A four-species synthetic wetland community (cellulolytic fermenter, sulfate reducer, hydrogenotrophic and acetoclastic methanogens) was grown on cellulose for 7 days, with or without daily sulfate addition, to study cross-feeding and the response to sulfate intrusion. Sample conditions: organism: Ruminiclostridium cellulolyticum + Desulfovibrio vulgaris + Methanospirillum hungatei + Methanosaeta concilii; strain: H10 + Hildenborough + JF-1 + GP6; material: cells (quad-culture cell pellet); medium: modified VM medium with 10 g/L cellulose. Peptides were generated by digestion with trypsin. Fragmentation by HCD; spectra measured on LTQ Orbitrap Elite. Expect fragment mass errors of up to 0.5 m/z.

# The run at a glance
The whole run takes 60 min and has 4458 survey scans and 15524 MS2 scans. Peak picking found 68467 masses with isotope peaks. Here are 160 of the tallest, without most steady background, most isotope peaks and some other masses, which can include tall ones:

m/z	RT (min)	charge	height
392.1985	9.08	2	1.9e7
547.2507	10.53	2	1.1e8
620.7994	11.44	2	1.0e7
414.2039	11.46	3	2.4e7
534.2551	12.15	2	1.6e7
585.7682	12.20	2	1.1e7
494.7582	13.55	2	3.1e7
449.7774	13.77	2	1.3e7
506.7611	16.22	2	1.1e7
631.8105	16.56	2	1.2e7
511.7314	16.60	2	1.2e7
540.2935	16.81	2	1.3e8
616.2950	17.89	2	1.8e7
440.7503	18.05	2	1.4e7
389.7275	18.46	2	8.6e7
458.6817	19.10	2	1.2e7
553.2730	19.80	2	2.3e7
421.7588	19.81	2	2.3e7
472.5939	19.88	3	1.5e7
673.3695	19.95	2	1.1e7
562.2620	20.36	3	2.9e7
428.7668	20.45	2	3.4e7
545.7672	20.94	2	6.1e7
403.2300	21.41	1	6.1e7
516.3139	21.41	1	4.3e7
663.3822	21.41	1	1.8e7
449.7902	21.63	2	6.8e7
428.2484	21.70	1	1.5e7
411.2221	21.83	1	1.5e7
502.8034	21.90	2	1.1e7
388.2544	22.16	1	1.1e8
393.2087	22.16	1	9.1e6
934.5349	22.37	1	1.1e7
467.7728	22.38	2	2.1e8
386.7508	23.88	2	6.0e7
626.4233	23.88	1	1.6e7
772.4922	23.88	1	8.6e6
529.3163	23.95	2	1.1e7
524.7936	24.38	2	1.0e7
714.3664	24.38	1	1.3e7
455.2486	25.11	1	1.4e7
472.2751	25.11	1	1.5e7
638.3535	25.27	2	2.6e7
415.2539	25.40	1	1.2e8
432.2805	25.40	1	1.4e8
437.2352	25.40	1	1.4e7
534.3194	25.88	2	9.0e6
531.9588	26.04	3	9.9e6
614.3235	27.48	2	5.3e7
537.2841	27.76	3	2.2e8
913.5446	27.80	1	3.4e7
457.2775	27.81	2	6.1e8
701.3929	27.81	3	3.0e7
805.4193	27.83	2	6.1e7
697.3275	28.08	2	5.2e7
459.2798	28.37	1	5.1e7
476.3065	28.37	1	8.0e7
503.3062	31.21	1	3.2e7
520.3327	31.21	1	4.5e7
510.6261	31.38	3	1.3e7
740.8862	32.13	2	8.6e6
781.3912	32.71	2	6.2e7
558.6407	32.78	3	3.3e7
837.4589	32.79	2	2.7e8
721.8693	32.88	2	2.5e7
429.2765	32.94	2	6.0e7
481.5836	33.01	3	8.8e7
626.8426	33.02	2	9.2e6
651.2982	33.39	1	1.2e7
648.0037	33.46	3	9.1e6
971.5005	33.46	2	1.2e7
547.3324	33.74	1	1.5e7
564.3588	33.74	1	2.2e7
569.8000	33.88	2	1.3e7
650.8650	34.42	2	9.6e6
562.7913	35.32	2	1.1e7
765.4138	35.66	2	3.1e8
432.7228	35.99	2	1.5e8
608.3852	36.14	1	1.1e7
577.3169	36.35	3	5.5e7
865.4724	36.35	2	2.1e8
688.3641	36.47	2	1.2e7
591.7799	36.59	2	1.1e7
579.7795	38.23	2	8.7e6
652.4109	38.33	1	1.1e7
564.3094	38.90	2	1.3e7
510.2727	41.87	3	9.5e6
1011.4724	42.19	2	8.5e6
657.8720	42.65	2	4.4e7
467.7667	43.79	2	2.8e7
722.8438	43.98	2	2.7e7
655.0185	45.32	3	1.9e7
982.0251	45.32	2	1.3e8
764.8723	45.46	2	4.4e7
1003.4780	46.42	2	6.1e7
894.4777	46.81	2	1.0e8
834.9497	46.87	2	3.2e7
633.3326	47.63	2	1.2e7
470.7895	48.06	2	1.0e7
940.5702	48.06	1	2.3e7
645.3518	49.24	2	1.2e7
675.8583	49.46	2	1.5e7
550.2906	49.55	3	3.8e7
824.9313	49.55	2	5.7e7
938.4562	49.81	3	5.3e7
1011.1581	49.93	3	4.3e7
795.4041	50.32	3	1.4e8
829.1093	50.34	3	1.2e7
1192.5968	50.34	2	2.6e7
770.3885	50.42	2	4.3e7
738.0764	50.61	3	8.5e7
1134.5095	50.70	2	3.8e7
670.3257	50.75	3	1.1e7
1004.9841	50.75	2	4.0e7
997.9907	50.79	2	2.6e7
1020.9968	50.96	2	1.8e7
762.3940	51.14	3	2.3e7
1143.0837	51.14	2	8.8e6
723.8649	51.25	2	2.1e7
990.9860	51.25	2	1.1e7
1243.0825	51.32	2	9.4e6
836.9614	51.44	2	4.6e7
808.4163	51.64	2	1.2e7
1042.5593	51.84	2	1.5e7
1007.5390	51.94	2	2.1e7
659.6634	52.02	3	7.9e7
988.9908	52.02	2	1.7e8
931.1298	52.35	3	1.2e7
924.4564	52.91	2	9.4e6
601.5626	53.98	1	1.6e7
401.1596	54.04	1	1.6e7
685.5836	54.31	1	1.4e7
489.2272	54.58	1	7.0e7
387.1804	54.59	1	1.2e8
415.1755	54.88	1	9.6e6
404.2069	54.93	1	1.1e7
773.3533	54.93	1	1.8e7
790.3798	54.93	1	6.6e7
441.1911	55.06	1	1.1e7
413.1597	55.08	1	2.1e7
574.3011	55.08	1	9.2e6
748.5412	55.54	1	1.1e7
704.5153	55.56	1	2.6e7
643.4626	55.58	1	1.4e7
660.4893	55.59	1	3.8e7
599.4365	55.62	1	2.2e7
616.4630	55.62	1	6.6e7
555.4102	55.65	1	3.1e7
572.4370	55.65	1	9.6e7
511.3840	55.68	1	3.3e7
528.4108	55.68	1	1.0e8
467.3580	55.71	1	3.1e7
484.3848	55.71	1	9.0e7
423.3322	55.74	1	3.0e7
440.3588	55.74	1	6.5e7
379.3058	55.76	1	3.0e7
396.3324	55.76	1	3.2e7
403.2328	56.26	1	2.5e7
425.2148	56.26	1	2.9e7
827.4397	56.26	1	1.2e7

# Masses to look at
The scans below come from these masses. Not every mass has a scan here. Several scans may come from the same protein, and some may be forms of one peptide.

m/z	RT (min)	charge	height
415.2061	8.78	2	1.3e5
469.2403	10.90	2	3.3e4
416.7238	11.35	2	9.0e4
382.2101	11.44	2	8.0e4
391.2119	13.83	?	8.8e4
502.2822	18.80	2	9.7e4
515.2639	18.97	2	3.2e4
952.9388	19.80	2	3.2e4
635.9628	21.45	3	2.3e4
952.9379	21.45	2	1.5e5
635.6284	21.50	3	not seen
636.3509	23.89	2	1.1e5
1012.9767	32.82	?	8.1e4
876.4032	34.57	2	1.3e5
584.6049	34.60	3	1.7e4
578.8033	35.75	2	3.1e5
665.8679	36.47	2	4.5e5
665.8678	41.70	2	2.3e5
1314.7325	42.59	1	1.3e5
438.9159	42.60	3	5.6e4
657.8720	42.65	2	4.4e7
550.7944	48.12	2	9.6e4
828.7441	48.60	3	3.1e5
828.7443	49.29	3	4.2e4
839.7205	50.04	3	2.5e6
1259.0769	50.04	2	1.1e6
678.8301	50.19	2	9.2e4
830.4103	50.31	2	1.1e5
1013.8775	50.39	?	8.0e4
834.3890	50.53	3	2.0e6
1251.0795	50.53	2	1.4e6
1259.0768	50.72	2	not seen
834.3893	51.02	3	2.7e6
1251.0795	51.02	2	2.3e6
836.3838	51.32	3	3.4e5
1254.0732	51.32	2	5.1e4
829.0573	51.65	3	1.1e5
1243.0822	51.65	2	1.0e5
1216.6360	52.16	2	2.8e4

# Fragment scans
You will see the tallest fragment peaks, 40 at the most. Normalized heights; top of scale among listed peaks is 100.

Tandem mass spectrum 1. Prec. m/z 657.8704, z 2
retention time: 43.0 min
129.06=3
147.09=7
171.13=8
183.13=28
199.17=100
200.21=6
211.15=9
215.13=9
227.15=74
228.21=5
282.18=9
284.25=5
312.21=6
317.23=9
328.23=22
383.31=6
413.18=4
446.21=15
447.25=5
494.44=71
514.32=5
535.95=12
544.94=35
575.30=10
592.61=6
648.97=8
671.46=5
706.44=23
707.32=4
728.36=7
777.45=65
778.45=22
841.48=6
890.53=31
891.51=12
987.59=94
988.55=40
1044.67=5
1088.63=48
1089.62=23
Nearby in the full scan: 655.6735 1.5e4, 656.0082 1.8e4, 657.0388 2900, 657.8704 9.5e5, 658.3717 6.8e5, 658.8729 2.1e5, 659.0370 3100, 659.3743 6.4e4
Leading candidate: LITPIAMEEGLK, confident, 99%
Assigned peaks: 147.09 is y1 +K, 317.23 is y3 +GL, 446.21 is y4 +E, 575.30 is y5 +E, 706.44 is y6 +M, 777.45 is y7 +A, 890.53 is y8 +I, 987.59 is y9 +P, 494.44 is y9^2, 1088.63 is y10 +T, 544.94 is y10^2, 227.15 is b2 +LI, 328.23 is b3 +T, 129.06 is y1-H2O, 535.95 is y10-H2O^2, 199.17 is a2, 841.48 is a8, 648.97 is precursor-H2O^2, 447.25 is y4 M+1, 707.32 is y6 M+1, 778.45 is y7 M+1, 891.51 is y8 M+1, 988.55 is y9 M+1, 1089.62 is y10 M+1

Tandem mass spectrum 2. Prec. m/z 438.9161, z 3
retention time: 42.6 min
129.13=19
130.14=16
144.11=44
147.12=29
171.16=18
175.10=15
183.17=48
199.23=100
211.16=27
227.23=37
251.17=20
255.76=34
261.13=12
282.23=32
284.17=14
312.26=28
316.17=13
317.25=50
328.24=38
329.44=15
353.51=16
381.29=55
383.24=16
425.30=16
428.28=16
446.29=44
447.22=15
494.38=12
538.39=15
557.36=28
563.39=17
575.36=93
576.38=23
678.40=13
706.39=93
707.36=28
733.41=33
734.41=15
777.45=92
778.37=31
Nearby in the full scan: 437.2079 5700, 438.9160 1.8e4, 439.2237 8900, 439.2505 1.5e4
The same neutral mass as scan 1, in a different charge state and at about the same time. Recurring here: scan 1's b3, y1, y3, y4, y5, y6, y7 and y9^2.
Leading candidate: LITPIAMEEGLK, confident, 99%
Assigned peaks: 147.12 is y1 +K, 317.25 is y3 +GL, 446.29 is y4 +E, 575.36 is y5 +E, 706.39 is y6 +M, 777.45 is y7 +A, 494.38 is y9^2 +PI, 227.23 is b2 +LI, 328.24 is b3 +T, 425.30 is b4 +P, 538.39 is b5 +I, 129.13 is y1-H2O, 428.28 is y4-H2O, 557.36 is y5-H2O, 199.23 is a2, 447.22 is y4 M+1, 576.38 is y5 M+1, 707.36 is y6 M+1, 778.37 is y7 M+1

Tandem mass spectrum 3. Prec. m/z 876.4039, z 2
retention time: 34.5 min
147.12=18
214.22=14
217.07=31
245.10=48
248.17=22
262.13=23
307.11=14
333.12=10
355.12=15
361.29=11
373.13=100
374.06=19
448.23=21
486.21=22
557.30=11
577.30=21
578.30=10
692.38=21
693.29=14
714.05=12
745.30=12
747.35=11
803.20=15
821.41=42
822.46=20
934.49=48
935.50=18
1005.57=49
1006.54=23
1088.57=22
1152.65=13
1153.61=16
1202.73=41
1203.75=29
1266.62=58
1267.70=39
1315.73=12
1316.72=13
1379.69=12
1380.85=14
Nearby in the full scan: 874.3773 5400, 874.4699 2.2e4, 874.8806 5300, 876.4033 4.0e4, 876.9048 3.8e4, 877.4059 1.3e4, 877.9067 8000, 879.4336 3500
Leading candidate: DEQINM(+15.99)ALEDESLTK, confident, 99%
Assigned peaks: 147.12 is y1 +K, 248.17 is y2 +T, 361.29 is y3 +L, 448.23 is y4 +S, 577.30 is y5 +E, 692.38 is y6 +D, 821.41 is y7 +E, 934.49 is y8 +L, 1005.57 is y9 +A, 1152.65 is y10 +M(+15.99), 1266.62 is y11 +N, 1379.69 is y12 +I, 245.10 is b2 +DE, 373.13 is b3 +Q, 486.21 is b4 +I, 747.35 is b6 +NM(+15.99), 355.12 is b3-H2O, 217.07 is a2, 374.06 is b3 M+1, 578.30 is y5 M+1, 822.46 is y7 M+1, 935.50 is y8 M+1, 1006.54 is y9 M+1, 1267.70 is y11 M+1

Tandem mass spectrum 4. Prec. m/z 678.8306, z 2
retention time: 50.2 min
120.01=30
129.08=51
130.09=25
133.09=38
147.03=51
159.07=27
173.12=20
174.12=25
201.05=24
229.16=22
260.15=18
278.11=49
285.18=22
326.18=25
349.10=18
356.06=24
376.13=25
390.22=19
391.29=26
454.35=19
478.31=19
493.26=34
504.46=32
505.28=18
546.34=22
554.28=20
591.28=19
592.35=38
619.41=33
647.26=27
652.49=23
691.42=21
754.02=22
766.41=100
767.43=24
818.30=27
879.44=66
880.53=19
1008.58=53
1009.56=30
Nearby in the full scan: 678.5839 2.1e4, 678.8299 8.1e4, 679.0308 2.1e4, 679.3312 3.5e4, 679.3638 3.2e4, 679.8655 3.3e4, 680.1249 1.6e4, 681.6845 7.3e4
Leading candidate: NSM(+15.99)EIFDIIMK, confident, 99%
Assigned peaks: 147.03 is y1 +K, 278.11 is y2 +M, 391.29 is y3 +I, 504.46 is y4 +I, 619.41 is y5 +D, 766.41 is y6 +F, 879.44 is y7 +I, 1008.58 is y8 +E, 349.10 is b3 +NSM(+15.99), 478.31 is b4 +E, 591.28 is b5 +I, 129.08 is y1-H2O, 260.15 is y2-H2O, 174.12 is a2, 120.01 is imm. F, 767.43 is y6 M+1, 880.53 is y7 M+1, 1009.56 is y8 M+1

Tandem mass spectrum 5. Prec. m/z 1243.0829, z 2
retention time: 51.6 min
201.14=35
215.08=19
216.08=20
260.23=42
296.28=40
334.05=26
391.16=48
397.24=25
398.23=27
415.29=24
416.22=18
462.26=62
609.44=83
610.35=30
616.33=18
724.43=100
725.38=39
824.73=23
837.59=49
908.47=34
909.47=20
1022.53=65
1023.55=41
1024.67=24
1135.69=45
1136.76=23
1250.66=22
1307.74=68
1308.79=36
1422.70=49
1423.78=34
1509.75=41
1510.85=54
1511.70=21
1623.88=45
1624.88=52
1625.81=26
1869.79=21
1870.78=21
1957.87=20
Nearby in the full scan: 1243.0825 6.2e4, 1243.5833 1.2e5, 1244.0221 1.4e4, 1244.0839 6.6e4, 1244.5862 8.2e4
Leading candidate: ISLTNSDMNSDGDINALDFAMLK, confident, 99%
Assigned peaks: 260.23 is y2 +LK, 391.16 is y3 +M, 462.26 is y4 +A, 609.44 is y5 +F, 724.43 is y6 +D, 837.59 is y7 +L, 908.47 is y8 +A, 1022.53 is y9 +N, 1135.69 is y10 +I, 1250.66 is y11 +D, 1307.74 is y12 +G, 1422.70 is y13 +D, 1509.75 is y14 +S, 1623.88 is y15 +N, 1869.79 is y17 +DM, 201.14 is b2 +IS, 415.29 is b4 +LT, 616.33 is b6 +NS, 296.28 is b3-H2O, 397.24 is b4-H2O, 398.23 is b4-NH3, 610.35 is y5 M+1, 725.38 is y6 M+1, 909.47 is y8 M+1, 1023.55 is y9 M+1, 1136.76 is y10 M+1, 1308.79 is y12 M+1, 1423.78 is y13 M+1, 1624.88 is y15 M+1, 1870.78 is y17 M+1

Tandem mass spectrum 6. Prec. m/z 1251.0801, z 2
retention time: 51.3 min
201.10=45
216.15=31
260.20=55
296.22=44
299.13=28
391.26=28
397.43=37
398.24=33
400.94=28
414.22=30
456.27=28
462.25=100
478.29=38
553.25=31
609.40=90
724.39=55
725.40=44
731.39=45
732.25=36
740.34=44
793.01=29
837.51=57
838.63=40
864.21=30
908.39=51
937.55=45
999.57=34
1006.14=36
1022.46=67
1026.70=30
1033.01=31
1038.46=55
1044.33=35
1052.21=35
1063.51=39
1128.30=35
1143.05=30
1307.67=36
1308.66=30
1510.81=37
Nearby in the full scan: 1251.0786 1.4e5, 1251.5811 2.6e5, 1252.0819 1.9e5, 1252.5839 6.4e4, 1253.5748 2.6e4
Against scan 5, this peptide measures about 15.99 Da heavier. Shared peaks include scan 5's y3, y4, y5, y6, y7, y8, y9 and y12.
Leading candidate: ISLTNSDM(+15.99)NSDGDINALDFAMLK, confident, 99%
Assigned peaks: 260.20 is y2 +LK, 391.26 is y3 +M, 462.25 is y4 +A, 609.40 is y5 +F, 724.39 is y6 +D, 837.51 is y7 +L, 908.39 is y8 +A, 1022.46 is y9 +N, 1307.67 is y12 +GDI, 201.10 is b2 +IS, 731.39 is b7, 296.22 is b3-H2O, 838.63 is y7 M+1, 1308.66 is y12 M+1

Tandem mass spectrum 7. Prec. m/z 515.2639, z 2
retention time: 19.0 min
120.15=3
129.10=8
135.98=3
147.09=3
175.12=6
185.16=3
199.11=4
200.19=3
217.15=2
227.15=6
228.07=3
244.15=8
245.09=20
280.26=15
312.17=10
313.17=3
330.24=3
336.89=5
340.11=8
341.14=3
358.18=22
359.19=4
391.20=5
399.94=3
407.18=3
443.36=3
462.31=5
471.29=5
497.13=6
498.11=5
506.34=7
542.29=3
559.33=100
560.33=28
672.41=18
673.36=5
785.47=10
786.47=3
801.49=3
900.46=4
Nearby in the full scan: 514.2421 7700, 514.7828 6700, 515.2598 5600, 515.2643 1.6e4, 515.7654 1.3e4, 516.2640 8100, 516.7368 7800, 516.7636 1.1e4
Leading candidate: EDILPASER, confident, 99%
Assigned peaks: 175.12 is y1 +R, 391.20 is y3 +SE, 462.31 is y4 +A, 559.33 is y5 +P, 280.26 is y5^2, 672.41 is y6 +L, 336.89 is y6^2, 785.47 is y7 +I, 900.46 is y8 +D, 245.09 is b2 +ED, 358.18 is b3 +I, 471.29 is b4 +L, 542.29 is y5-NH3, 227.15 is b2-H2O, 340.11 is b3-H2O, 217.15 is a2, 330.24 is a3, 443.36 is a4, 506.34 is precursor-H2O^2, 359.19 is b3 M+1, 560.33 is y5 M+1, 673.36 is y6 M+1, 786.47 is y7 M+1

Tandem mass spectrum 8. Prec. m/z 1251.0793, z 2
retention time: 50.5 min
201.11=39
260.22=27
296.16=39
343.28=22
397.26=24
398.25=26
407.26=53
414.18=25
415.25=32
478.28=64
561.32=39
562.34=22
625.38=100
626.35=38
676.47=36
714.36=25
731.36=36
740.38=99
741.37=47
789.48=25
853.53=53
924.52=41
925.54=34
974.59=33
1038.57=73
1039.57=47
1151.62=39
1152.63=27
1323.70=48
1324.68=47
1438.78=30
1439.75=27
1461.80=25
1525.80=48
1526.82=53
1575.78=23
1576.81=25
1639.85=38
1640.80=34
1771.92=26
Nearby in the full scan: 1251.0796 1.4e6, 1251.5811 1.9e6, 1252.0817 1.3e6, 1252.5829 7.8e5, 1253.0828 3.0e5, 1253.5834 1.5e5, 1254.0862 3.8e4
The same precursor as scan 6. A modification may sit on another residue here, which would move the fragments between the two sites. The peaks in common include scan 6's b2, b7 and y2.
Leading candidate: ISLTNSDMNSDGDINALDFAM(+15.99)LK, confident, 99%
Assigned peaks: 260.22 is y2 +LK, 407.26 is y3 +M(+15.99), 478.28 is y4 +A, 625.38 is y5 +F, 740.38 is y6 +D, 853.53 is y7 +L, 924.52 is y8 +A, 1038.57 is y9 +N, 1151.62 is y10 +I, 1323.70 is y12 +GD, 1438.78 is y13 +D, 1525.80 is y14 +S, 1639.85 is y15 +N, 201.11 is b2 +IS, 415.25 is b4 +LT, 731.36 is b7 +NSD, 296.16 is b3-H2O, 397.26 is b4-H2O, 398.25 is b4-NH3, 714.36 is b7-NH3, 626.35 is y5 M+1, 741.37 is y6 M+1, 1039.57 is y9 M+1, 1152.63 is y10 M+1, 1324.68 is y12 M+1, 1439.75 is y13 M+1, 1526.82 is y14 M+1, 1640.80 is y15 M+1

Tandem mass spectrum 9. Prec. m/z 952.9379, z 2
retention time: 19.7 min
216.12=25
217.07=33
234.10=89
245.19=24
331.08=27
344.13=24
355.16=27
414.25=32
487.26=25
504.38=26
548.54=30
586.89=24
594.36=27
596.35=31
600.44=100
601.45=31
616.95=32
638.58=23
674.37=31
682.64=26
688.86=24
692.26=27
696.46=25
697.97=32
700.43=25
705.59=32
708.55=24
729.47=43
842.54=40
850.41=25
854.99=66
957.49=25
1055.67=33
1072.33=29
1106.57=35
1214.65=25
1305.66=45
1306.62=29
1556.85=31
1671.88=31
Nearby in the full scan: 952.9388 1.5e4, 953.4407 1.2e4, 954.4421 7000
Leading candidate: VSKGDLPQETSAN(+0.98)EVDSQ, possible, 60% / VSKGDLPQ(+0.98)ETSANEVDSQ, unlikely, 15%
These differ only in where the modification sits.
Assigned peaks under the best match: 234.10 is y2 +SQ, 692.26 is y6, 850.41 is y8 +SA, 1305.66 is y12, 487.26 is b5, 600.44 is b6 +L, 1055.67 is b10, 729.47 is b14^2, 1556.85 is b15 +V, 1671.88 is b16 +D, 216.12 is y2-H2O, 674.37 is y6-H2O, 355.16 is b4-NH3, 601.45 is b6 M+1, 1306.62 is y12 M+1

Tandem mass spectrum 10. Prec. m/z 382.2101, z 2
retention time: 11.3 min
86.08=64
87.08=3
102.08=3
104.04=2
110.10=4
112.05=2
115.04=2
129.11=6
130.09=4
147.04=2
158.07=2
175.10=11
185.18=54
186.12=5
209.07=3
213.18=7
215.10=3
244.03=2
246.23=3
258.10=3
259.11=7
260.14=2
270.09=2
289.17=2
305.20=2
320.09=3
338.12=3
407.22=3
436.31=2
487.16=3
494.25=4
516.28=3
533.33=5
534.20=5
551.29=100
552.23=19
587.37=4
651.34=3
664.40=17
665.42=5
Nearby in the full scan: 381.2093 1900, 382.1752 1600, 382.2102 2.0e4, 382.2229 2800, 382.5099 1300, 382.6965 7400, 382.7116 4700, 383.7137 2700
Leading candidate: VIGSMTR, confident, 99%
Assigned peaks: 175.10 is y1 +R, 407.22 is y3 +MT, 494.25 is y4 +S, 551.29 is y5 +G, 664.40 is y6 +I, 213.18 is b2 +VI, 158.07 is y1-NH3, 259.11 is y2-NH3, 533.33 is y5-H2O, 185.18 is a2, 86.08 is imm. L/I, 104.04 is imm. M, 552.23 is y5 M+1, 665.42 is y6 M+1

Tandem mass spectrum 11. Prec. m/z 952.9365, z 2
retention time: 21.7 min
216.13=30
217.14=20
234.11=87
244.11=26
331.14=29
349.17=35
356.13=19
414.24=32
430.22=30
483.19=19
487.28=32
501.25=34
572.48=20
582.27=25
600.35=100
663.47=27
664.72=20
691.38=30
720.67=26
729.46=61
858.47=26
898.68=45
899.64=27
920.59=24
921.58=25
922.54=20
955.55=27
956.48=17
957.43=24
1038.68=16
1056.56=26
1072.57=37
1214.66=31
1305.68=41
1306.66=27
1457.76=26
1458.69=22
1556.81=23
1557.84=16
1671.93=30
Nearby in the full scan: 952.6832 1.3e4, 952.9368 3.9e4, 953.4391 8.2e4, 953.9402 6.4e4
Leading candidate: VSKGDLPQ(+0.98)ETSANEVDSQ, probable, 95%
Assigned peaks: 234.11 is y2 +SQ, 349.17 is y3 +D, 691.38 is y6 +NEV, 1305.68 is y12, 487.28 is b5, 600.35 is b6 +L, 955.55 is b9 +PQ(+0.98)E, 1056.56 is b10 +T, 1214.66 is b12 +SA, 1457.76 is b14 +NE, 729.46 is b14^2, 1556.81 is b15 +V, 1671.93 is b16 +D, 216.13 is y2-H2O, 331.14 is y3-H2O, 430.22 is y4-H2O, 582.27 is b6-H2O, 1038.68 is b10-H2O, 572.48 is a6 or b11^2, 956.48 is b9 M+1, 1306.66 is y12 M+1, 1458.69 is b14 M+1, 1557.84 is b15 M+1

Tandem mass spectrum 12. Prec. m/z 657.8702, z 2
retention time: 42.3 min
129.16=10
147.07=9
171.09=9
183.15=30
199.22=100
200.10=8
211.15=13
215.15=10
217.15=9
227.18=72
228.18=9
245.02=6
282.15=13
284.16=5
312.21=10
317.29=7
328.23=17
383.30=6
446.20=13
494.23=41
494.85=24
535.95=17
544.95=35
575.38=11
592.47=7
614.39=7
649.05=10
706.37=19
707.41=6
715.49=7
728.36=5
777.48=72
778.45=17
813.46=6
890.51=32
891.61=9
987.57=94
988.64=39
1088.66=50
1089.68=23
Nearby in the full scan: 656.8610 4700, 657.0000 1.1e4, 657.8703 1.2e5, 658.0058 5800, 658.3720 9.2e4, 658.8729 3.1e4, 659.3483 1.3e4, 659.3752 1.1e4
The same precursor as scan 1. The peaks in common include that scan's y5, y6, y7, y8, y9, y9^2, y10 and y10^2.
Leading candidate: LITPIAMEEGLK, confident, 99%
Assigned peaks: 147.07 is y1 +K, 317.29 is y3 +GL, 446.20 is y4 +E, 575.38 is y5 +E, 706.37 is y6 +M, 777.48 is y7 +A, 890.51 is y8 +I, 987.57 is y9 +P, 494.23 is y9^2, 1088.66 is y10 +T, 544.95 is y10^2, 227.18 is b2 +LI, 328.23 is b3 +T, 129.16 is y1-H2O, 535.95 is y10-H2O^2, 199.22 is a2, 649.05 is precursor-H2O^2, 707.41 is y6 M+1, 778.45 is y7 M+1, 891.61 is y8 M+1, 988.64 is y9 M+1, 1089.68 is y10 M+1

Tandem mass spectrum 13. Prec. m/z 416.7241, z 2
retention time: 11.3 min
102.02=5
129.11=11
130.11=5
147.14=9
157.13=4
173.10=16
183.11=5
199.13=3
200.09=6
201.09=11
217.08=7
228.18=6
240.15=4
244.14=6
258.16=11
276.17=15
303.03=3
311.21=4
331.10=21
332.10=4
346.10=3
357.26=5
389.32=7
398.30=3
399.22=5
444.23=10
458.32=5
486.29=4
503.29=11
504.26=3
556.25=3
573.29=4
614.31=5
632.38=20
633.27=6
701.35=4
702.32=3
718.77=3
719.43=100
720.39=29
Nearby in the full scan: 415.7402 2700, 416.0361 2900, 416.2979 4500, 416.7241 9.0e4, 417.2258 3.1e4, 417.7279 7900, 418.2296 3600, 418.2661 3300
Leading candidate: ISENIEK, confident, 99%
Assigned peaks: 147.14 is y1 +K, 276.17 is y2 +E, 389.32 is y3 +I, 503.29 is y4 +N, 632.38 is y5 +E, 719.43 is y6 +S, 201.09 is b2 +IS, 444.23 is b4 +EN, 129.11 is y1-H2O, 258.16 is y2-H2O, 486.29 is y4-NH3, 614.31 is y5-H2O, 701.35 is y6-H2O, 183.11 is b2-H2O, 173.10 is a2, 504.26 is y4 M+1, 633.27 is y5 M+1, 720.39 is y6 M+1

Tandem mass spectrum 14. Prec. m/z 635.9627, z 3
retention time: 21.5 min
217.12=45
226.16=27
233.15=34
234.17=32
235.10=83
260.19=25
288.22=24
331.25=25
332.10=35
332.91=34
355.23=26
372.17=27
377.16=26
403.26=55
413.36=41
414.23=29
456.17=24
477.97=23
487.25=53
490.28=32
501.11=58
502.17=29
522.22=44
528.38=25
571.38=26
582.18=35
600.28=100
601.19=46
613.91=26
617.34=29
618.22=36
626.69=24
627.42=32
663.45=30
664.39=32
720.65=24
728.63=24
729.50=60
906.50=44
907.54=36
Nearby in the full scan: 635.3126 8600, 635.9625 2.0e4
Leading candidate: VSKGDLPQETSANEVDSQ(+0.98) via the M+1 peak, possible, 60% / VSKGDLPQETSAN(+0.98)EVDSQ via the M+1 peak, unlikely, 30%
Assigned peaks under the best match: 235.10 is y2 +SQ(+0.98), 372.17 is b4, 487.25 is b5 +D, 600.28 is b6 +L, 413.36 is b8^2 +PQ, 477.97 is b9^2 +E, 528.38 is b10^2 +T, 664.39 is b13^2 +SAN, 355.23 is b4-NH3, 601.19 is b6 M+1

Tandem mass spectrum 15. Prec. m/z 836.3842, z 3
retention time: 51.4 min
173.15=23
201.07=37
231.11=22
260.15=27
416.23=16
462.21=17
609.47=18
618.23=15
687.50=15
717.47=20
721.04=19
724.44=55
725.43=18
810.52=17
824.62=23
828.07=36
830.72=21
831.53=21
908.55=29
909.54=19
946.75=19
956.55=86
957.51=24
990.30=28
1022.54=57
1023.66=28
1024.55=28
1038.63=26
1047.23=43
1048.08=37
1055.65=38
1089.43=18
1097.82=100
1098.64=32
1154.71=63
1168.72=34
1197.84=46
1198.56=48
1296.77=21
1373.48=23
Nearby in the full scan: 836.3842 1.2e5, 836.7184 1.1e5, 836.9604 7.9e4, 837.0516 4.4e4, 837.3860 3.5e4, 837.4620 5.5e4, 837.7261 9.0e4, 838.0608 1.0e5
Relative to scan 5, the neutral mass is about 21.98 Da heavier. Shared peaks include scan 5's b2, y2, y4, y6, y8 and y9.
Leading candidate: ISLTNSDMNSDGDINALDFAMLK and a sodium ion in place of a proton (+21.982 Da), position not fixed by the fragments, probable, 90%
Assigned peaks: 260.15 is y2 +LK, 462.21 is y4 +AM, 724.44 is y6 +DF, 908.55 is y8 +AL, 1022.54 is y9 +N, 946.75 is y17^2, 990.30 is y18^2 +S, 1047.23 is y19^2 +N, 1097.82 is y20^2 +T, 1197.84 is y22^2 +SL, 201.07 is b2 +IS, 618.23 is b12^2, 173.15 is a2, 609.47 is y5 or b12-H2O^2, 830.72 is precursor-H2O^3, 725.43 is y6 M+1, 909.54 is y8 M+1

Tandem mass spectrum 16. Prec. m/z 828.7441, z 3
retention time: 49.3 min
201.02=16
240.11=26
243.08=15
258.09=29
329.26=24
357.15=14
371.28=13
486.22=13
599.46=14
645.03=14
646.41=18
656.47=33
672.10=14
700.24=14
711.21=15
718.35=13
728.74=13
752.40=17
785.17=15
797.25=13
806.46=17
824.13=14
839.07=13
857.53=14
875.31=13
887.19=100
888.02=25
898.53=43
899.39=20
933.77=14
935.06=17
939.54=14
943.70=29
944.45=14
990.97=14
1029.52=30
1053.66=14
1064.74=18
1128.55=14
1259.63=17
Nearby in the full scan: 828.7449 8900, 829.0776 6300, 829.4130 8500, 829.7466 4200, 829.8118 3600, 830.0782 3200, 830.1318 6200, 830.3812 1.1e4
Leading candidate: VTGVIEIPEGTEMVMPGDHITMK, probable, 90%
Assigned peaks: 898.53 is y8, 1029.52 is y9 +M, 1128.55 is y10 +V, 1259.63 is y11 +M, 887.19 is y16^2, 943.70 is y17^2 +I, 1064.74 is y19^2 +IE, 201.02 is b2 +VT, 258.09 is b3 +G, 357.15 is b4 +V, 599.46 is b6 +IE, 728.74 is b14^2, 1053.66 is b20^2, 240.11 is b3-H2O, 785.17 is b15-H2O^2, 329.26 is a4, 899.39 is y8 M+1

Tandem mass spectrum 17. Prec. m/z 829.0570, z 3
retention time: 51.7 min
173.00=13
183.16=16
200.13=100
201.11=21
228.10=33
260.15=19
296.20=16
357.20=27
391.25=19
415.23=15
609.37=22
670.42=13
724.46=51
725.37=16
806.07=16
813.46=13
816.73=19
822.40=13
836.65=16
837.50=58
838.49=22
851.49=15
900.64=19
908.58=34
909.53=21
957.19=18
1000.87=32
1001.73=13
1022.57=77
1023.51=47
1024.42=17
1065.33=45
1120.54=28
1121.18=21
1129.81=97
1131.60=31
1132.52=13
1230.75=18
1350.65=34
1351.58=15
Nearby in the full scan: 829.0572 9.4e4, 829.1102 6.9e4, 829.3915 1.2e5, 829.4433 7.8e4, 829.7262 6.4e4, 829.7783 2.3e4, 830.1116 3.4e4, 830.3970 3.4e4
Same neutral mass as scan 5, at another charge and at about the same time. Recurring here: scan 5's b4, y2, y3, y5, y6, y7, y8 and y9.
Leading candidate: ISLTNSDMNSDGDINALDFAMLK, probable, 90%
Assigned peaks: 260.15 is y2 +LK, 391.25 is y3 +M, 609.37 is y5 +FA, 724.46 is y6 +D, 837.50 is y7 +L, 908.58 is y8 +A, 1022.57 is y9 +N, 415.23 is b4, 1350.65 is b13, 183.16 is b2-H2O, 296.20 is b3-H2O, 725.37 is y6 M+1, 838.49 is y7 M+1, 909.53 is y8 M+1, 1023.51 is y9 M+1, 1351.58 is b13 M+1

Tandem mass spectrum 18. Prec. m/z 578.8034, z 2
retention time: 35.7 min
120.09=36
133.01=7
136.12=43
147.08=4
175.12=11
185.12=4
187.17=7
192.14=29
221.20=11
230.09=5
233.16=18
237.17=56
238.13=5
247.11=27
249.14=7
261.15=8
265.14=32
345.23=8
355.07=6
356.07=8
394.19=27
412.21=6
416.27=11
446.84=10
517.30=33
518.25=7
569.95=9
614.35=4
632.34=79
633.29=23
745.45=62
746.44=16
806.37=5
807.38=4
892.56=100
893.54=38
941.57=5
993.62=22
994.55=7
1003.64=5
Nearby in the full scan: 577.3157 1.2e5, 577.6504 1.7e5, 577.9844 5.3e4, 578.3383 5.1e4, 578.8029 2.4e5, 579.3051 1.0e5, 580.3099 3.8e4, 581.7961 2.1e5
Leading candidate: YTFIDTAGIR, confident, 99%
Assigned peaks: 175.12 is y1 +R, 345.23 is y3 +GI, 416.27 is y4 +A, 517.30 is y5 +T, 632.34 is y6 +D, 745.45 is y7 +I, 892.56 is y8 +F, 446.84 is y8^2, 993.62 is y9 +T, 265.14 is b2 +YT, 412.21 is b3 +F, 614.35 is y6-H2O, 247.11 is b2-H2O, 394.19 is b3-H2O, 237.17 is a2, 569.95 is precursor-H2O^2, 120.09 is imm. F, 518.25 is y5 M+1, 633.29 is y6 M+1, 746.44 is y7 M+1, 893.54 is y8 M+1, 994.55 is y9 M+1

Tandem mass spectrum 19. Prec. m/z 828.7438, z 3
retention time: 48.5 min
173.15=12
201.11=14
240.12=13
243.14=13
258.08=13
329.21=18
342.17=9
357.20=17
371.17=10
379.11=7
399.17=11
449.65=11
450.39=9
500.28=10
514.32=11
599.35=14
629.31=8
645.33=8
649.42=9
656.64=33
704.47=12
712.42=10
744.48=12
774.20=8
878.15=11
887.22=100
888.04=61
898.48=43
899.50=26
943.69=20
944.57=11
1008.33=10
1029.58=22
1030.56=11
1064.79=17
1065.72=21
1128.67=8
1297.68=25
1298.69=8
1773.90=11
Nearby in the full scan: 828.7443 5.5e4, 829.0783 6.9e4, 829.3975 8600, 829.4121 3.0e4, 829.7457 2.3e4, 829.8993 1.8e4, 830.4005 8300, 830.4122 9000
The same precursor as scan 16. Recurring here: that scan's b4, b6, y8, y9, y10, y16^2, y17^2 and y19^2.
Leading candidate: VTGVIEIPEGTEMVMPGDHITMK, confident, 99%
Assigned peaks: 379.11 is y3 +TMK, 629.31 is y5 +HI, 744.48 is y6 +D, 898.48 is y8 +PG, 449.65 is y8^2, 1029.58 is y9 +M, 1128.67 is y10 +V, 774.20 is y14^2, 887.22 is y16^2 +PE, 943.69 is y17^2 +I, 1008.33 is y18^2 +E, 1064.79 is y19^2 +I, 201.11 is b2 +VT, 258.08 is b3 +G, 357.20 is b4 +V, 599.35 is b6 +IE, 712.42 is b7 +I, 878.15 is y16-H2O^2, 240.12 is b3-H2O, 173.15 is a2, 329.21 is a4, 899.50 is y8 M+1, 1030.56 is y9 M+1

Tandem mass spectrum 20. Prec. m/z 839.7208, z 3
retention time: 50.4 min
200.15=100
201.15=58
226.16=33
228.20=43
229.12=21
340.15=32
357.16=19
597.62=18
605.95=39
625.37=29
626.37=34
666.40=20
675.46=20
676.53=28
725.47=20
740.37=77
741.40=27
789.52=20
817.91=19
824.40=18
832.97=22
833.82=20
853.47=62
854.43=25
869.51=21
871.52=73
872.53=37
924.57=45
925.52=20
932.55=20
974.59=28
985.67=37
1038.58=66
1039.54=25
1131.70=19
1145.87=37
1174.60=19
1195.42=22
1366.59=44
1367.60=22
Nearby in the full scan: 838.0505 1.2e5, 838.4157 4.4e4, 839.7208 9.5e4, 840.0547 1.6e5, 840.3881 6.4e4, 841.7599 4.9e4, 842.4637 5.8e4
Against scan 6, the neutral mass is about 15.99 Da heavier. Moved by the same mass: scan 6's y5 to 625.37, y6 to 740.37, y7 to 853.47, y8 to 924.57, y9 to 1038.58.
Leading candidate: ISLTNSDM(+15.99)NSDGDINALDFAM(+15.99)LK, probable, 90%
Assigned peaks: 625.37 is y5, 740.37 is y6 +D, 853.47 is y7 +L, 924.57 is y8 +A, 1038.58 is y9 +N, 597.62 is b11^2, 626.37 is b12^2 +G, 1366.59 is b13 +D, 832.97 is b16^2 +INA, 741.40 is y6 M+1, 854.43 is y7 M+1, 925.52 is y8 M+1, 1039.54 is y9 M+1, 1367.60 is b13 M+1

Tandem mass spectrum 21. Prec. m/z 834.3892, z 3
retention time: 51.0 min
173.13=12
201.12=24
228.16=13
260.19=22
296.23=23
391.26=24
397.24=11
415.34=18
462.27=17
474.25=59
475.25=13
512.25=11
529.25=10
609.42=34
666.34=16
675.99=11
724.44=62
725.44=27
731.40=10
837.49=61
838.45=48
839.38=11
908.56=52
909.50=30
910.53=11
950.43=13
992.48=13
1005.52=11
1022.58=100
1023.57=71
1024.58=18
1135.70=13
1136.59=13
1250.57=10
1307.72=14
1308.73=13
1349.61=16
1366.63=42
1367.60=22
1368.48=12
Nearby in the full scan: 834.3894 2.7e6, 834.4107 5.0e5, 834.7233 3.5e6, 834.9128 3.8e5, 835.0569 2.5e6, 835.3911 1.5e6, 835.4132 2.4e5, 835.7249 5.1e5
The same neutral mass as scan 6, at another charge and at about the same time. Shared peaks include that scan's y3, y4, y5, y6, y7, y8, y9 and y12.
Leading candidate: ISLTNSDM(+15.99)NSDGDINALDFAMLK, confident, 99%
Assigned peaks: 260.19 is y2 +LK, 391.26 is y3 +M, 462.27 is y4 +A, 609.42 is y5 +F, 724.44 is y6 +D, 837.49 is y7 +L, 908.56 is y8 +A, 1022.58 is y9 +N, 1135.70 is y10 +I, 1250.57 is y11 +D, 1307.72 is y12 +G, 201.12 is b2 +IS, 415.34 is b4 +LT, 529.25 is b5 +N, 731.40 is b7 +SD, 992.48 is b9 +M(+15.99)N, 1366.63 is b13, 1005.52 is y9-NH3, 296.23 is b3-H2O, 397.24 is b4-H2O, 1349.61 is b13-NH3, 173.13 is a2, 512.25 is b5-NH3 or y9^2, 725.44 is y6 M+1, 909.50 is y8 M+1, 1023.57 is y9 M+1, 1308.73 is y12 M+1, 1367.60 is b13 M+1

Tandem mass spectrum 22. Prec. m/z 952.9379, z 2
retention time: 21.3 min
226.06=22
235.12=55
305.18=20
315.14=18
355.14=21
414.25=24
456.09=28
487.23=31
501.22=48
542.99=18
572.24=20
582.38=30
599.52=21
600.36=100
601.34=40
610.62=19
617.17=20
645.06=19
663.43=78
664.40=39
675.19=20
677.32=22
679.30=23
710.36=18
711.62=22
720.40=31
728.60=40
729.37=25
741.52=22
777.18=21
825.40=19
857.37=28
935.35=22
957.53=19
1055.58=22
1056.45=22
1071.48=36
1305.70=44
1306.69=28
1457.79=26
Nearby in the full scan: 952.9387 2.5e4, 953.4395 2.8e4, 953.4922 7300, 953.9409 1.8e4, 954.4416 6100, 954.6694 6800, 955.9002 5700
The same precursor as scan 11 and at about the same time. A modification may sit on another residue here, which would move the fragments between the two sites. Shared peaks include that scan's b5, b6 and y12.
Leading candidate: VSKGDLPQETSANEVDSQ(+0.98), likely, 80%
Assigned peaks: 235.12 is y2 +SQ(+0.98), 1305.70 is y12, 315.14 is b3 +VSK, 487.23 is b5 +GD, 600.36 is b6 +L, 825.40 is b8 +PQ, 1055.58 is b10 +ET, 675.19 is y6-NH3, 355.14 is b4-NH3, 582.38 is b6-H2O, 679.30 is b7-H2O, 601.34 is b6 M+1, 1306.69 is y12 M+1

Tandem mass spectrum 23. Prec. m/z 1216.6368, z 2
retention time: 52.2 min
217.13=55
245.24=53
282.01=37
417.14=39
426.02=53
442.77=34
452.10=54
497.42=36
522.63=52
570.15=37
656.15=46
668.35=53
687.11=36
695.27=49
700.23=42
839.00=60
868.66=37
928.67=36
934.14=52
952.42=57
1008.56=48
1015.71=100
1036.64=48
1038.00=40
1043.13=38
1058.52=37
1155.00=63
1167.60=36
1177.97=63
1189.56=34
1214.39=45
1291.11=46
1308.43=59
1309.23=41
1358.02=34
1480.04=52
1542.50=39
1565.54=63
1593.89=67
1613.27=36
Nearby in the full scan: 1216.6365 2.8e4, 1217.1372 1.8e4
Leading candidate: unassigned

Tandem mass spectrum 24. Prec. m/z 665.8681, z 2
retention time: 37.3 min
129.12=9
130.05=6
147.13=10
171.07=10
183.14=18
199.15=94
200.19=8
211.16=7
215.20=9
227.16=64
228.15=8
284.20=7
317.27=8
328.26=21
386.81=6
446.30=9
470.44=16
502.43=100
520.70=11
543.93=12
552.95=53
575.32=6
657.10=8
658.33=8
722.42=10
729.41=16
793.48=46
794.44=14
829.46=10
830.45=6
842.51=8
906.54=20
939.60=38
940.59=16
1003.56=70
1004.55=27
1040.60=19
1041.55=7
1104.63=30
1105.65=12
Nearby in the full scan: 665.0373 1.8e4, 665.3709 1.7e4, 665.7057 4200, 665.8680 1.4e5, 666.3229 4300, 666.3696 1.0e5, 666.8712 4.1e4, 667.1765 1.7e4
Compared with scan 2, this peptide measures about 16.00 Da heavier. Recurring here: that scan's b2, b3, y1, y3, y4 and y5. Moved by the same mass, divided by the ion's charge: scan 2's y6 to 722.42, y7 to 793.48, y9^2 to 502.43.
Leading candidate: LITPIAM(+15.99)EEGLK, confident, 99%
Assigned peaks: 147.13 is y1 +K, 317.27 is y3 +GL, 446.30 is y4 +E, 575.32 is y5 +E, 722.42 is y6 +M(+15.99), 793.48 is y7 +A, 906.54 is y8 +I, 1003.56 is y9 +P, 502.43 is y9^2, 1104.63 is y10 +T, 552.95 is y10^2, 227.16 is b2 +LI, 328.26 is b3 +T, 129.12 is y1-H2O, 543.93 is y10-H2O^2, 199.15 is a2, 657.10 is precursor-H2O^2, 794.44 is y7 M+1, 1004.55 is y9 M+1, 1105.65 is y10 M+1

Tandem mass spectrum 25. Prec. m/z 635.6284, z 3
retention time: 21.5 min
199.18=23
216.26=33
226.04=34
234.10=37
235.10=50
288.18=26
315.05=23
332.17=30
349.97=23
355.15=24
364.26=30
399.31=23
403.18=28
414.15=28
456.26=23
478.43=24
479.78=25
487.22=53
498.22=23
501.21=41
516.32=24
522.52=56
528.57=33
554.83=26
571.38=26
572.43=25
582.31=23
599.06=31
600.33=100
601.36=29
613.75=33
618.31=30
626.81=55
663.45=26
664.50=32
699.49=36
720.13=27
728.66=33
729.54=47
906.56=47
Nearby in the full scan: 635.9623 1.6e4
Leading candidate: VSKGDLPQETSANEVDSQ(+0.98), possible, 50% / VSKGDLPQ(+0.98)ETSANEVDSQ, possible, 40% / VSKGDLPQETSAN(+0.98)EVDSQ, unlikely, 5%
These differ only in where the modification sits.
Assigned peaks under the best match: 235.10 is y2 +SQ(+0.98), 349.97 is y3 +D, 315.05 is b3 +VSK, 487.22 is b5 +GD, 600.33 is b6 +L, 528.57 is b10^2, 664.50 is b13^2 +SAN, 728.66 is b14^2 +E, 355.15 is b4-NH3, 582.31 is b6-H2O, 720.13 is b14-H2O^2, 601.36 is b6 M+1

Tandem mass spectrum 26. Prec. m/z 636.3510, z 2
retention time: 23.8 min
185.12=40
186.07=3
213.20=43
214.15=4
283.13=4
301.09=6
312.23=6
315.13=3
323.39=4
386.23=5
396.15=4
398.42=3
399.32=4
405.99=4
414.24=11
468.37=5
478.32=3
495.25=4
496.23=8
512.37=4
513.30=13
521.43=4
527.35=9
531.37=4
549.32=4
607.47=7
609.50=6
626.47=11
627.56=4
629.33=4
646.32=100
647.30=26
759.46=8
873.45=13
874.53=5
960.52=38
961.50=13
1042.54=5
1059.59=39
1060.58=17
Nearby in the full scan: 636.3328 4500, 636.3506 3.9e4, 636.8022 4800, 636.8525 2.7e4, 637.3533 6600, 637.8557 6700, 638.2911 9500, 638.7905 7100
Leading candidate: VIVSNIPGTTRD, confident, 99%
Assigned peaks: 549.32 is y5, 646.32 is y6 +P, 759.46 is y7 +I, 873.45 is y8 +N, 960.52 is y9 +S, 1059.59 is y10 +V, 213.20 is b2 +VI, 312.23 is b3 +V, 399.32 is b4 +S, 513.30 is b5 +N, 626.47 is b6 +I, 531.37 is y5-H2O, 629.33 is y6-NH3, 1042.54 is y10-NH3, 495.25 is b5-H2O, 496.23 is b5-NH3, 609.50 is b6-NH3, 185.12 is a2, 647.30 is y6 M+1, 874.53 is y8 M+1, 961.50 is y9 M+1, 1060.58 is y10 M+1

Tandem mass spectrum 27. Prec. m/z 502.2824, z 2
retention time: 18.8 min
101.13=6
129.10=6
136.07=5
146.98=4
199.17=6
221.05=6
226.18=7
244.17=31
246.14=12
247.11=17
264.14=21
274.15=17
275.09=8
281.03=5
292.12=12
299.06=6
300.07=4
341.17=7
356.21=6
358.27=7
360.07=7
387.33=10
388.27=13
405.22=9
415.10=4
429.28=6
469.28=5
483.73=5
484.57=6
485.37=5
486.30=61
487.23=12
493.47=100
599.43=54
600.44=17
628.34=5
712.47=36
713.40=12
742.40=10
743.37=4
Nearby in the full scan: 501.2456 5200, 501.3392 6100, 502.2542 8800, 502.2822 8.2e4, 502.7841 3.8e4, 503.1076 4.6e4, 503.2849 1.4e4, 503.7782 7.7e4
Leading candidate: QYILGANPK, confident, 99%
Assigned peaks: 244.17 is y2 +PK, 358.27 is y3 +N, 429.28 is y4 +A, 486.30 is y5 +G, 599.43 is y6 +L, 712.47 is y7 +I, 292.12 is b2 +QY, 405.22 is b3 +I, 129.10 is y1-H2O, 226.18 is y2-H2O, 341.17 is y3-NH3, 469.28 is y5-NH3, 274.15 is b2-H2O, 387.33 is b3-H2O, 388.27 is b3-NH3, 628.34 is b6-H2O, 742.40 is b7-H2O, 101.13 is a1, 264.14 is a2, 493.47 is precursor-H2O^2, 136.07 is imm. Y, 487.23 is y5 M+1, 600.44 is y6 M+1, 713.40 is y7 M+1

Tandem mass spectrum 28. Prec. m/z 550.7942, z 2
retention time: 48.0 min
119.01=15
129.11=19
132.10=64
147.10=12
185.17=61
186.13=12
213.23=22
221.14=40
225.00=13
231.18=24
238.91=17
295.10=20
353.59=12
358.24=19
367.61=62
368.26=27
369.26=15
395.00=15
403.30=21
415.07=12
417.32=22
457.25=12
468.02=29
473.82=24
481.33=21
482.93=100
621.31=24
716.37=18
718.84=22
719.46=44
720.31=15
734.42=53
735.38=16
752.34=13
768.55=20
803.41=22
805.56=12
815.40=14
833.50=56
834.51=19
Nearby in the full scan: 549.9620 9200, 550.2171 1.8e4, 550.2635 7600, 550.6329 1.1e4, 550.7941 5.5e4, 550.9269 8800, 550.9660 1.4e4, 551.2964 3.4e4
Leading candidate: unknown

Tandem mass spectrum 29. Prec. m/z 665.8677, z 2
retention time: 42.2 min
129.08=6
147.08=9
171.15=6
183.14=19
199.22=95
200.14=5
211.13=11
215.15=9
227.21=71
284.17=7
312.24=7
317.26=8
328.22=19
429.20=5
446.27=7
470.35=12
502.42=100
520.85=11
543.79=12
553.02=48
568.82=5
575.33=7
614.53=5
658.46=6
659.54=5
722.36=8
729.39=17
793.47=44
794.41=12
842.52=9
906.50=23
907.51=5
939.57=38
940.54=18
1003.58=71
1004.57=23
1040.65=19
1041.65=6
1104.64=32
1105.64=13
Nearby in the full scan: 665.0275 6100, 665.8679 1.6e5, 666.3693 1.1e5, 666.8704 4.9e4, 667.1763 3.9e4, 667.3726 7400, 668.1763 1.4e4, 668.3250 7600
The same precursor as scan 24, but 5 min later. The peaks in common include scan 24's y5, y6, y7, y8, y9, y9^2, y10 and y10^2.
Leading candidate: LITPIAM(+15.99)EEGLK, confident, 99%
Assigned peaks: 147.08 is y1 +K, 317.26 is y3 +GL, 446.27 is y4 +E, 575.33 is y5 +E, 722.36 is y6 +M(+15.99), 793.47 is y7 +A, 906.50 is y8 +I, 1003.58 is y9 +P, 502.42 is y9^2, 1104.64 is y10 +T, 553.02 is y10^2, 227.21 is b2 +LI, 328.22 is b3 +T, 129.08 is y1-H2O, 429.20 is y4-NH3, 543.79 is y10-H2O^2, 199.22 is a2, 794.41 is y7 M+1, 907.51 is y8 M+1, 1004.57 is y9 M+1, 1105.64 is y10 M+1

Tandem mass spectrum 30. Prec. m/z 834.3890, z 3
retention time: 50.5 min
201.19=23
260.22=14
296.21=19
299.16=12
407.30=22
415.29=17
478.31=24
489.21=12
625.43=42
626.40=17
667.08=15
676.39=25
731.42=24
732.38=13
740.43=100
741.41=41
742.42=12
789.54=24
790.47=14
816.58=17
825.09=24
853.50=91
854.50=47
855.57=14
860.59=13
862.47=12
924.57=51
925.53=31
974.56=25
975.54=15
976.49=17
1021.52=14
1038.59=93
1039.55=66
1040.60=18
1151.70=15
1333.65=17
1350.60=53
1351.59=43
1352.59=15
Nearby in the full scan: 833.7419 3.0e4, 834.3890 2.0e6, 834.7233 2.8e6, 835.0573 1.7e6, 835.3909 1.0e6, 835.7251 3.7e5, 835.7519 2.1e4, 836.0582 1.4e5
Same neutral mass as scan 6, at another charge. A modification may sit on another residue here, which would move the fragments between the two sites. The peaks in common include that scan's b2, b7 and y2.
Leading candidate: ISLTNSDMNSDGDINALDFAM(+15.99)LK, confident, 99%
Assigned peaks: 260.22 is y2 +LK, 407.30 is y3 +M(+15.99), 478.31 is y4 +A, 625.43 is y5 +F, 740.43 is y6 +D, 853.50 is y7 +L, 924.57 is y8 +A, 1038.59 is y9 +N, 1151.70 is y10 +I, 201.19 is b2 +IS, 415.29 is b4 +LT, 731.42 is b7 +NSD, 862.47 is b8 +M, 976.49 is b9 +N, 1350.60 is b13, 789.54 is b15^2 +IN, 825.09 is b16^2 +A, 1021.52 is y9-NH3, 296.21 is b3-H2O, 667.08 is b13-H2O^2, 626.40 is y5 M+1, 741.41 is y6 M+1, 854.50 is y7 M+1, 925.53 is y8 M+1, 1039.55 is y9 M+1, 1351.59 is b13 M+1

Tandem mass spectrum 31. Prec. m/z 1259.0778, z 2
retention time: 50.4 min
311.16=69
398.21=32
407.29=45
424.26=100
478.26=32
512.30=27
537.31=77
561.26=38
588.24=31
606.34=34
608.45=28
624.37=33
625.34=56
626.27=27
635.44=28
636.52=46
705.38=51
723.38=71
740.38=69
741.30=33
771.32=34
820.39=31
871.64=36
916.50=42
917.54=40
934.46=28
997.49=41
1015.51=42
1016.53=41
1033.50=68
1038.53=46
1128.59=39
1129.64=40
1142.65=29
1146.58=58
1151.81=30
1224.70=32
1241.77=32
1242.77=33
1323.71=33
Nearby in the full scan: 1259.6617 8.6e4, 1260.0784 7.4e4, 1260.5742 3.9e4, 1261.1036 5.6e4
The same neutral mass as scan 20, in a different charge state and at about the same time. Shared peaks include scan 20's y5, y6 and y9.
Leading candidate: ISLTNSDM(+15.99)NSDGDINALDFAM(+15.99)LK, probable, 90%
Assigned peaks: 407.29 is y3 +M(+15.99)LK, 478.26 is y4 +A, 625.34 is y5 +F, 740.38 is y6 +D, 1038.53 is y9 +NAL, 1151.81 is y10 +I, 1323.71 is y12 +GD, 820.39 is y15^2 +NSD, 608.45 is y5-NH3, 512.30 is b5-NH3, 626.27 is y5 M+1, 741.30 is y6 M+1

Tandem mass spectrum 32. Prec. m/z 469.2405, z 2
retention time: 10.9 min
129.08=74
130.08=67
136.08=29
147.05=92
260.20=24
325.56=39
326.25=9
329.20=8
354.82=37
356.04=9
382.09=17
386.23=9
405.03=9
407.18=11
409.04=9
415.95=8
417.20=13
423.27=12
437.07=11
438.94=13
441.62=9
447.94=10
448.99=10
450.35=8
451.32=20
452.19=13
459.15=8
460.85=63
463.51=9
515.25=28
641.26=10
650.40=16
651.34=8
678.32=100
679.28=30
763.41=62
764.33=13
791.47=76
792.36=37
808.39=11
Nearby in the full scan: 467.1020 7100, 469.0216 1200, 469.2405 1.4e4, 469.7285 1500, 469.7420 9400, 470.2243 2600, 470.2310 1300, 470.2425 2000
Leading candidate: NDREYIK, likely, 80%
Assigned peaks: 147.05 is y1 +K, 260.20 is y2 +I, 423.27 is y3 +Y, 354.82 is y5^2 +RE, 386.23 is b3 +NDR, 515.25 is b4 +E, 678.32 is b5 +Y, 791.47 is b6 +I, 129.08 is y1-H2O, 136.08 is imm. Y, 679.28 is b5 M+1, 792.36 is b6 M+1

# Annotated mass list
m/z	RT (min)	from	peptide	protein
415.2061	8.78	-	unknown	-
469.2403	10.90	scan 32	NDREYIK (uncertain)	nusB, if the peptide is right
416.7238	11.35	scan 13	ISENIEK	der
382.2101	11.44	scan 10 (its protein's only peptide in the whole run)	VIGSMTR	NLP/P60 protein (B8I439) (rests on one peptide)
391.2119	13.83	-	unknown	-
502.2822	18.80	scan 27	QYILGANPK	cellulase (B8I7W1)
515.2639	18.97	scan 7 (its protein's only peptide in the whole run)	EDILPASER	Alcohol acetyltransferase (B8I0J2) (rests on one peptide)
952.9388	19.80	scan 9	VSKGDLPQETSAN(+0.98)EVDSQ (uncertain)	nusB, if the peptide is right
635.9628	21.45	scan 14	VSKGDLPQETSANEVDSQ(+0.98) via the M+1 peak (uncertain)	nusB
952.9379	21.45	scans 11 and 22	VSKGDLPQ(+0.98)ETSANEVDSQ	nusB
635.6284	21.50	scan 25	VSKGDLPQETSANEVDSQ(+0.98) (site uncertain)	nusB
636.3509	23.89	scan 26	VIVSNIPGTTRD	der
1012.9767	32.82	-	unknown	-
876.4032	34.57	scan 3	DEQINM(+15.99)ALEDESLTK	nusB
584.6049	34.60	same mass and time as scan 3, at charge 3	DEQINM(+15.99)ALEDESLTK	nusB
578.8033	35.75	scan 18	YTFIDTAGIR	der
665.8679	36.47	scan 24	LITPIAM(+15.99)EEGLK	tuf
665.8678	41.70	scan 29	LITPIAM(+15.99)EEGLK	tuf
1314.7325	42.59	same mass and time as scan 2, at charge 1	LITPIAMEEGLK	tuf
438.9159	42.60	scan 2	LITPIAMEEGLK	tuf
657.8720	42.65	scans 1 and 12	LITPIAMEEGLK	tuf
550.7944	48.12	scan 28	unknown	-
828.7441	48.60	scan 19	VTGVIEIPEGTEMVMPGDHITMK	tuf
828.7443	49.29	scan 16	VTGVIEIPEGTEMVMPGDHITMK	tuf
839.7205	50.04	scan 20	ISLTNSDM(+15.99)NSDGDINALDFAM(+15.99)LK	cellulase (B8I7W1)
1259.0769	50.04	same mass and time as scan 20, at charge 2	ISLTNSDM(+15.99)NSDGDINALDFAM(+15.99)LK	cellulase (B8I7W1)
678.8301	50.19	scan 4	NSM(+15.99)EIFDIIMK	cellulase (B8I7W1)
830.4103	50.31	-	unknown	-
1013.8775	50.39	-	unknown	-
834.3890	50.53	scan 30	ISLTNSDMNSDGDINALDFAM(+15.99)LK	cellulase (B8I7W1)
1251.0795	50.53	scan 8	ISLTNSDMNSDGDINALDFAM(+15.99)LK	cellulase (B8I7W1)
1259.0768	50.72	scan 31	ISLTNSDM(+15.99)NSDGDINALDFAM(+15.99)LK	cellulase (B8I7W1)
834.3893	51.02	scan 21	ISLTNSDM(+15.99)NSDGDINALDFAMLK	cellulase (B8I7W1)
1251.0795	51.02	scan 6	ISLTNSDM(+15.99)NSDGDINALDFAMLK	cellulase (B8I7W1)
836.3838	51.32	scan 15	ISLTNSDMNSDGDINALDFAMLK + a sodium ion in place of a proton (+21.982 Da) (site open)	cellulase (B8I7W1)
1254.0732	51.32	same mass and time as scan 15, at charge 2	ISLTNSDMNSDGDINALDFAMLK, carrying a sodium ion in place of a proton (+21.982 Da) at an undetermined site	cellulase (B8I7W1)
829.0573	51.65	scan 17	ISLTNSDMNSDGDINALDFAMLK	cellulase (B8I7W1)
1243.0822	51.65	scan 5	ISLTNSDMNSDGDINALDFAMLK	cellulase (B8I7W1)
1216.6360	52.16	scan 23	unknown	-

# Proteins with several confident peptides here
- Scans 1, 2, 12, 16, 19, 24 and 29: 2 peptides of Elongation factor Tu (tuf, B8I5N8). These scans cover residues 344-366 and 369-380 of its 400 residues.
- Scans 3, 11, 14 and 25: 2 peptides of Transcription antitermination protein NusB (nusB, B8I3B0). These scans cover residues 25-39 and 128-145 of its 145 residues. Scans 9, 22 and 32 may belong here too.
- Scans 4, 5, 6, 8, 15, 17, 20, 21, 27, 30 and 31: 3 peptides of cellulase (Ccel_0740, B8I7W1). These scans cover residues 141-151 and 497-528 of its 534 residues.
- Scans 13, 18 and 26: 3 peptides of GTPase Der (der, B8I442). These scans cover residues 203-214, 227-236 and 241-247 of its 441 residues.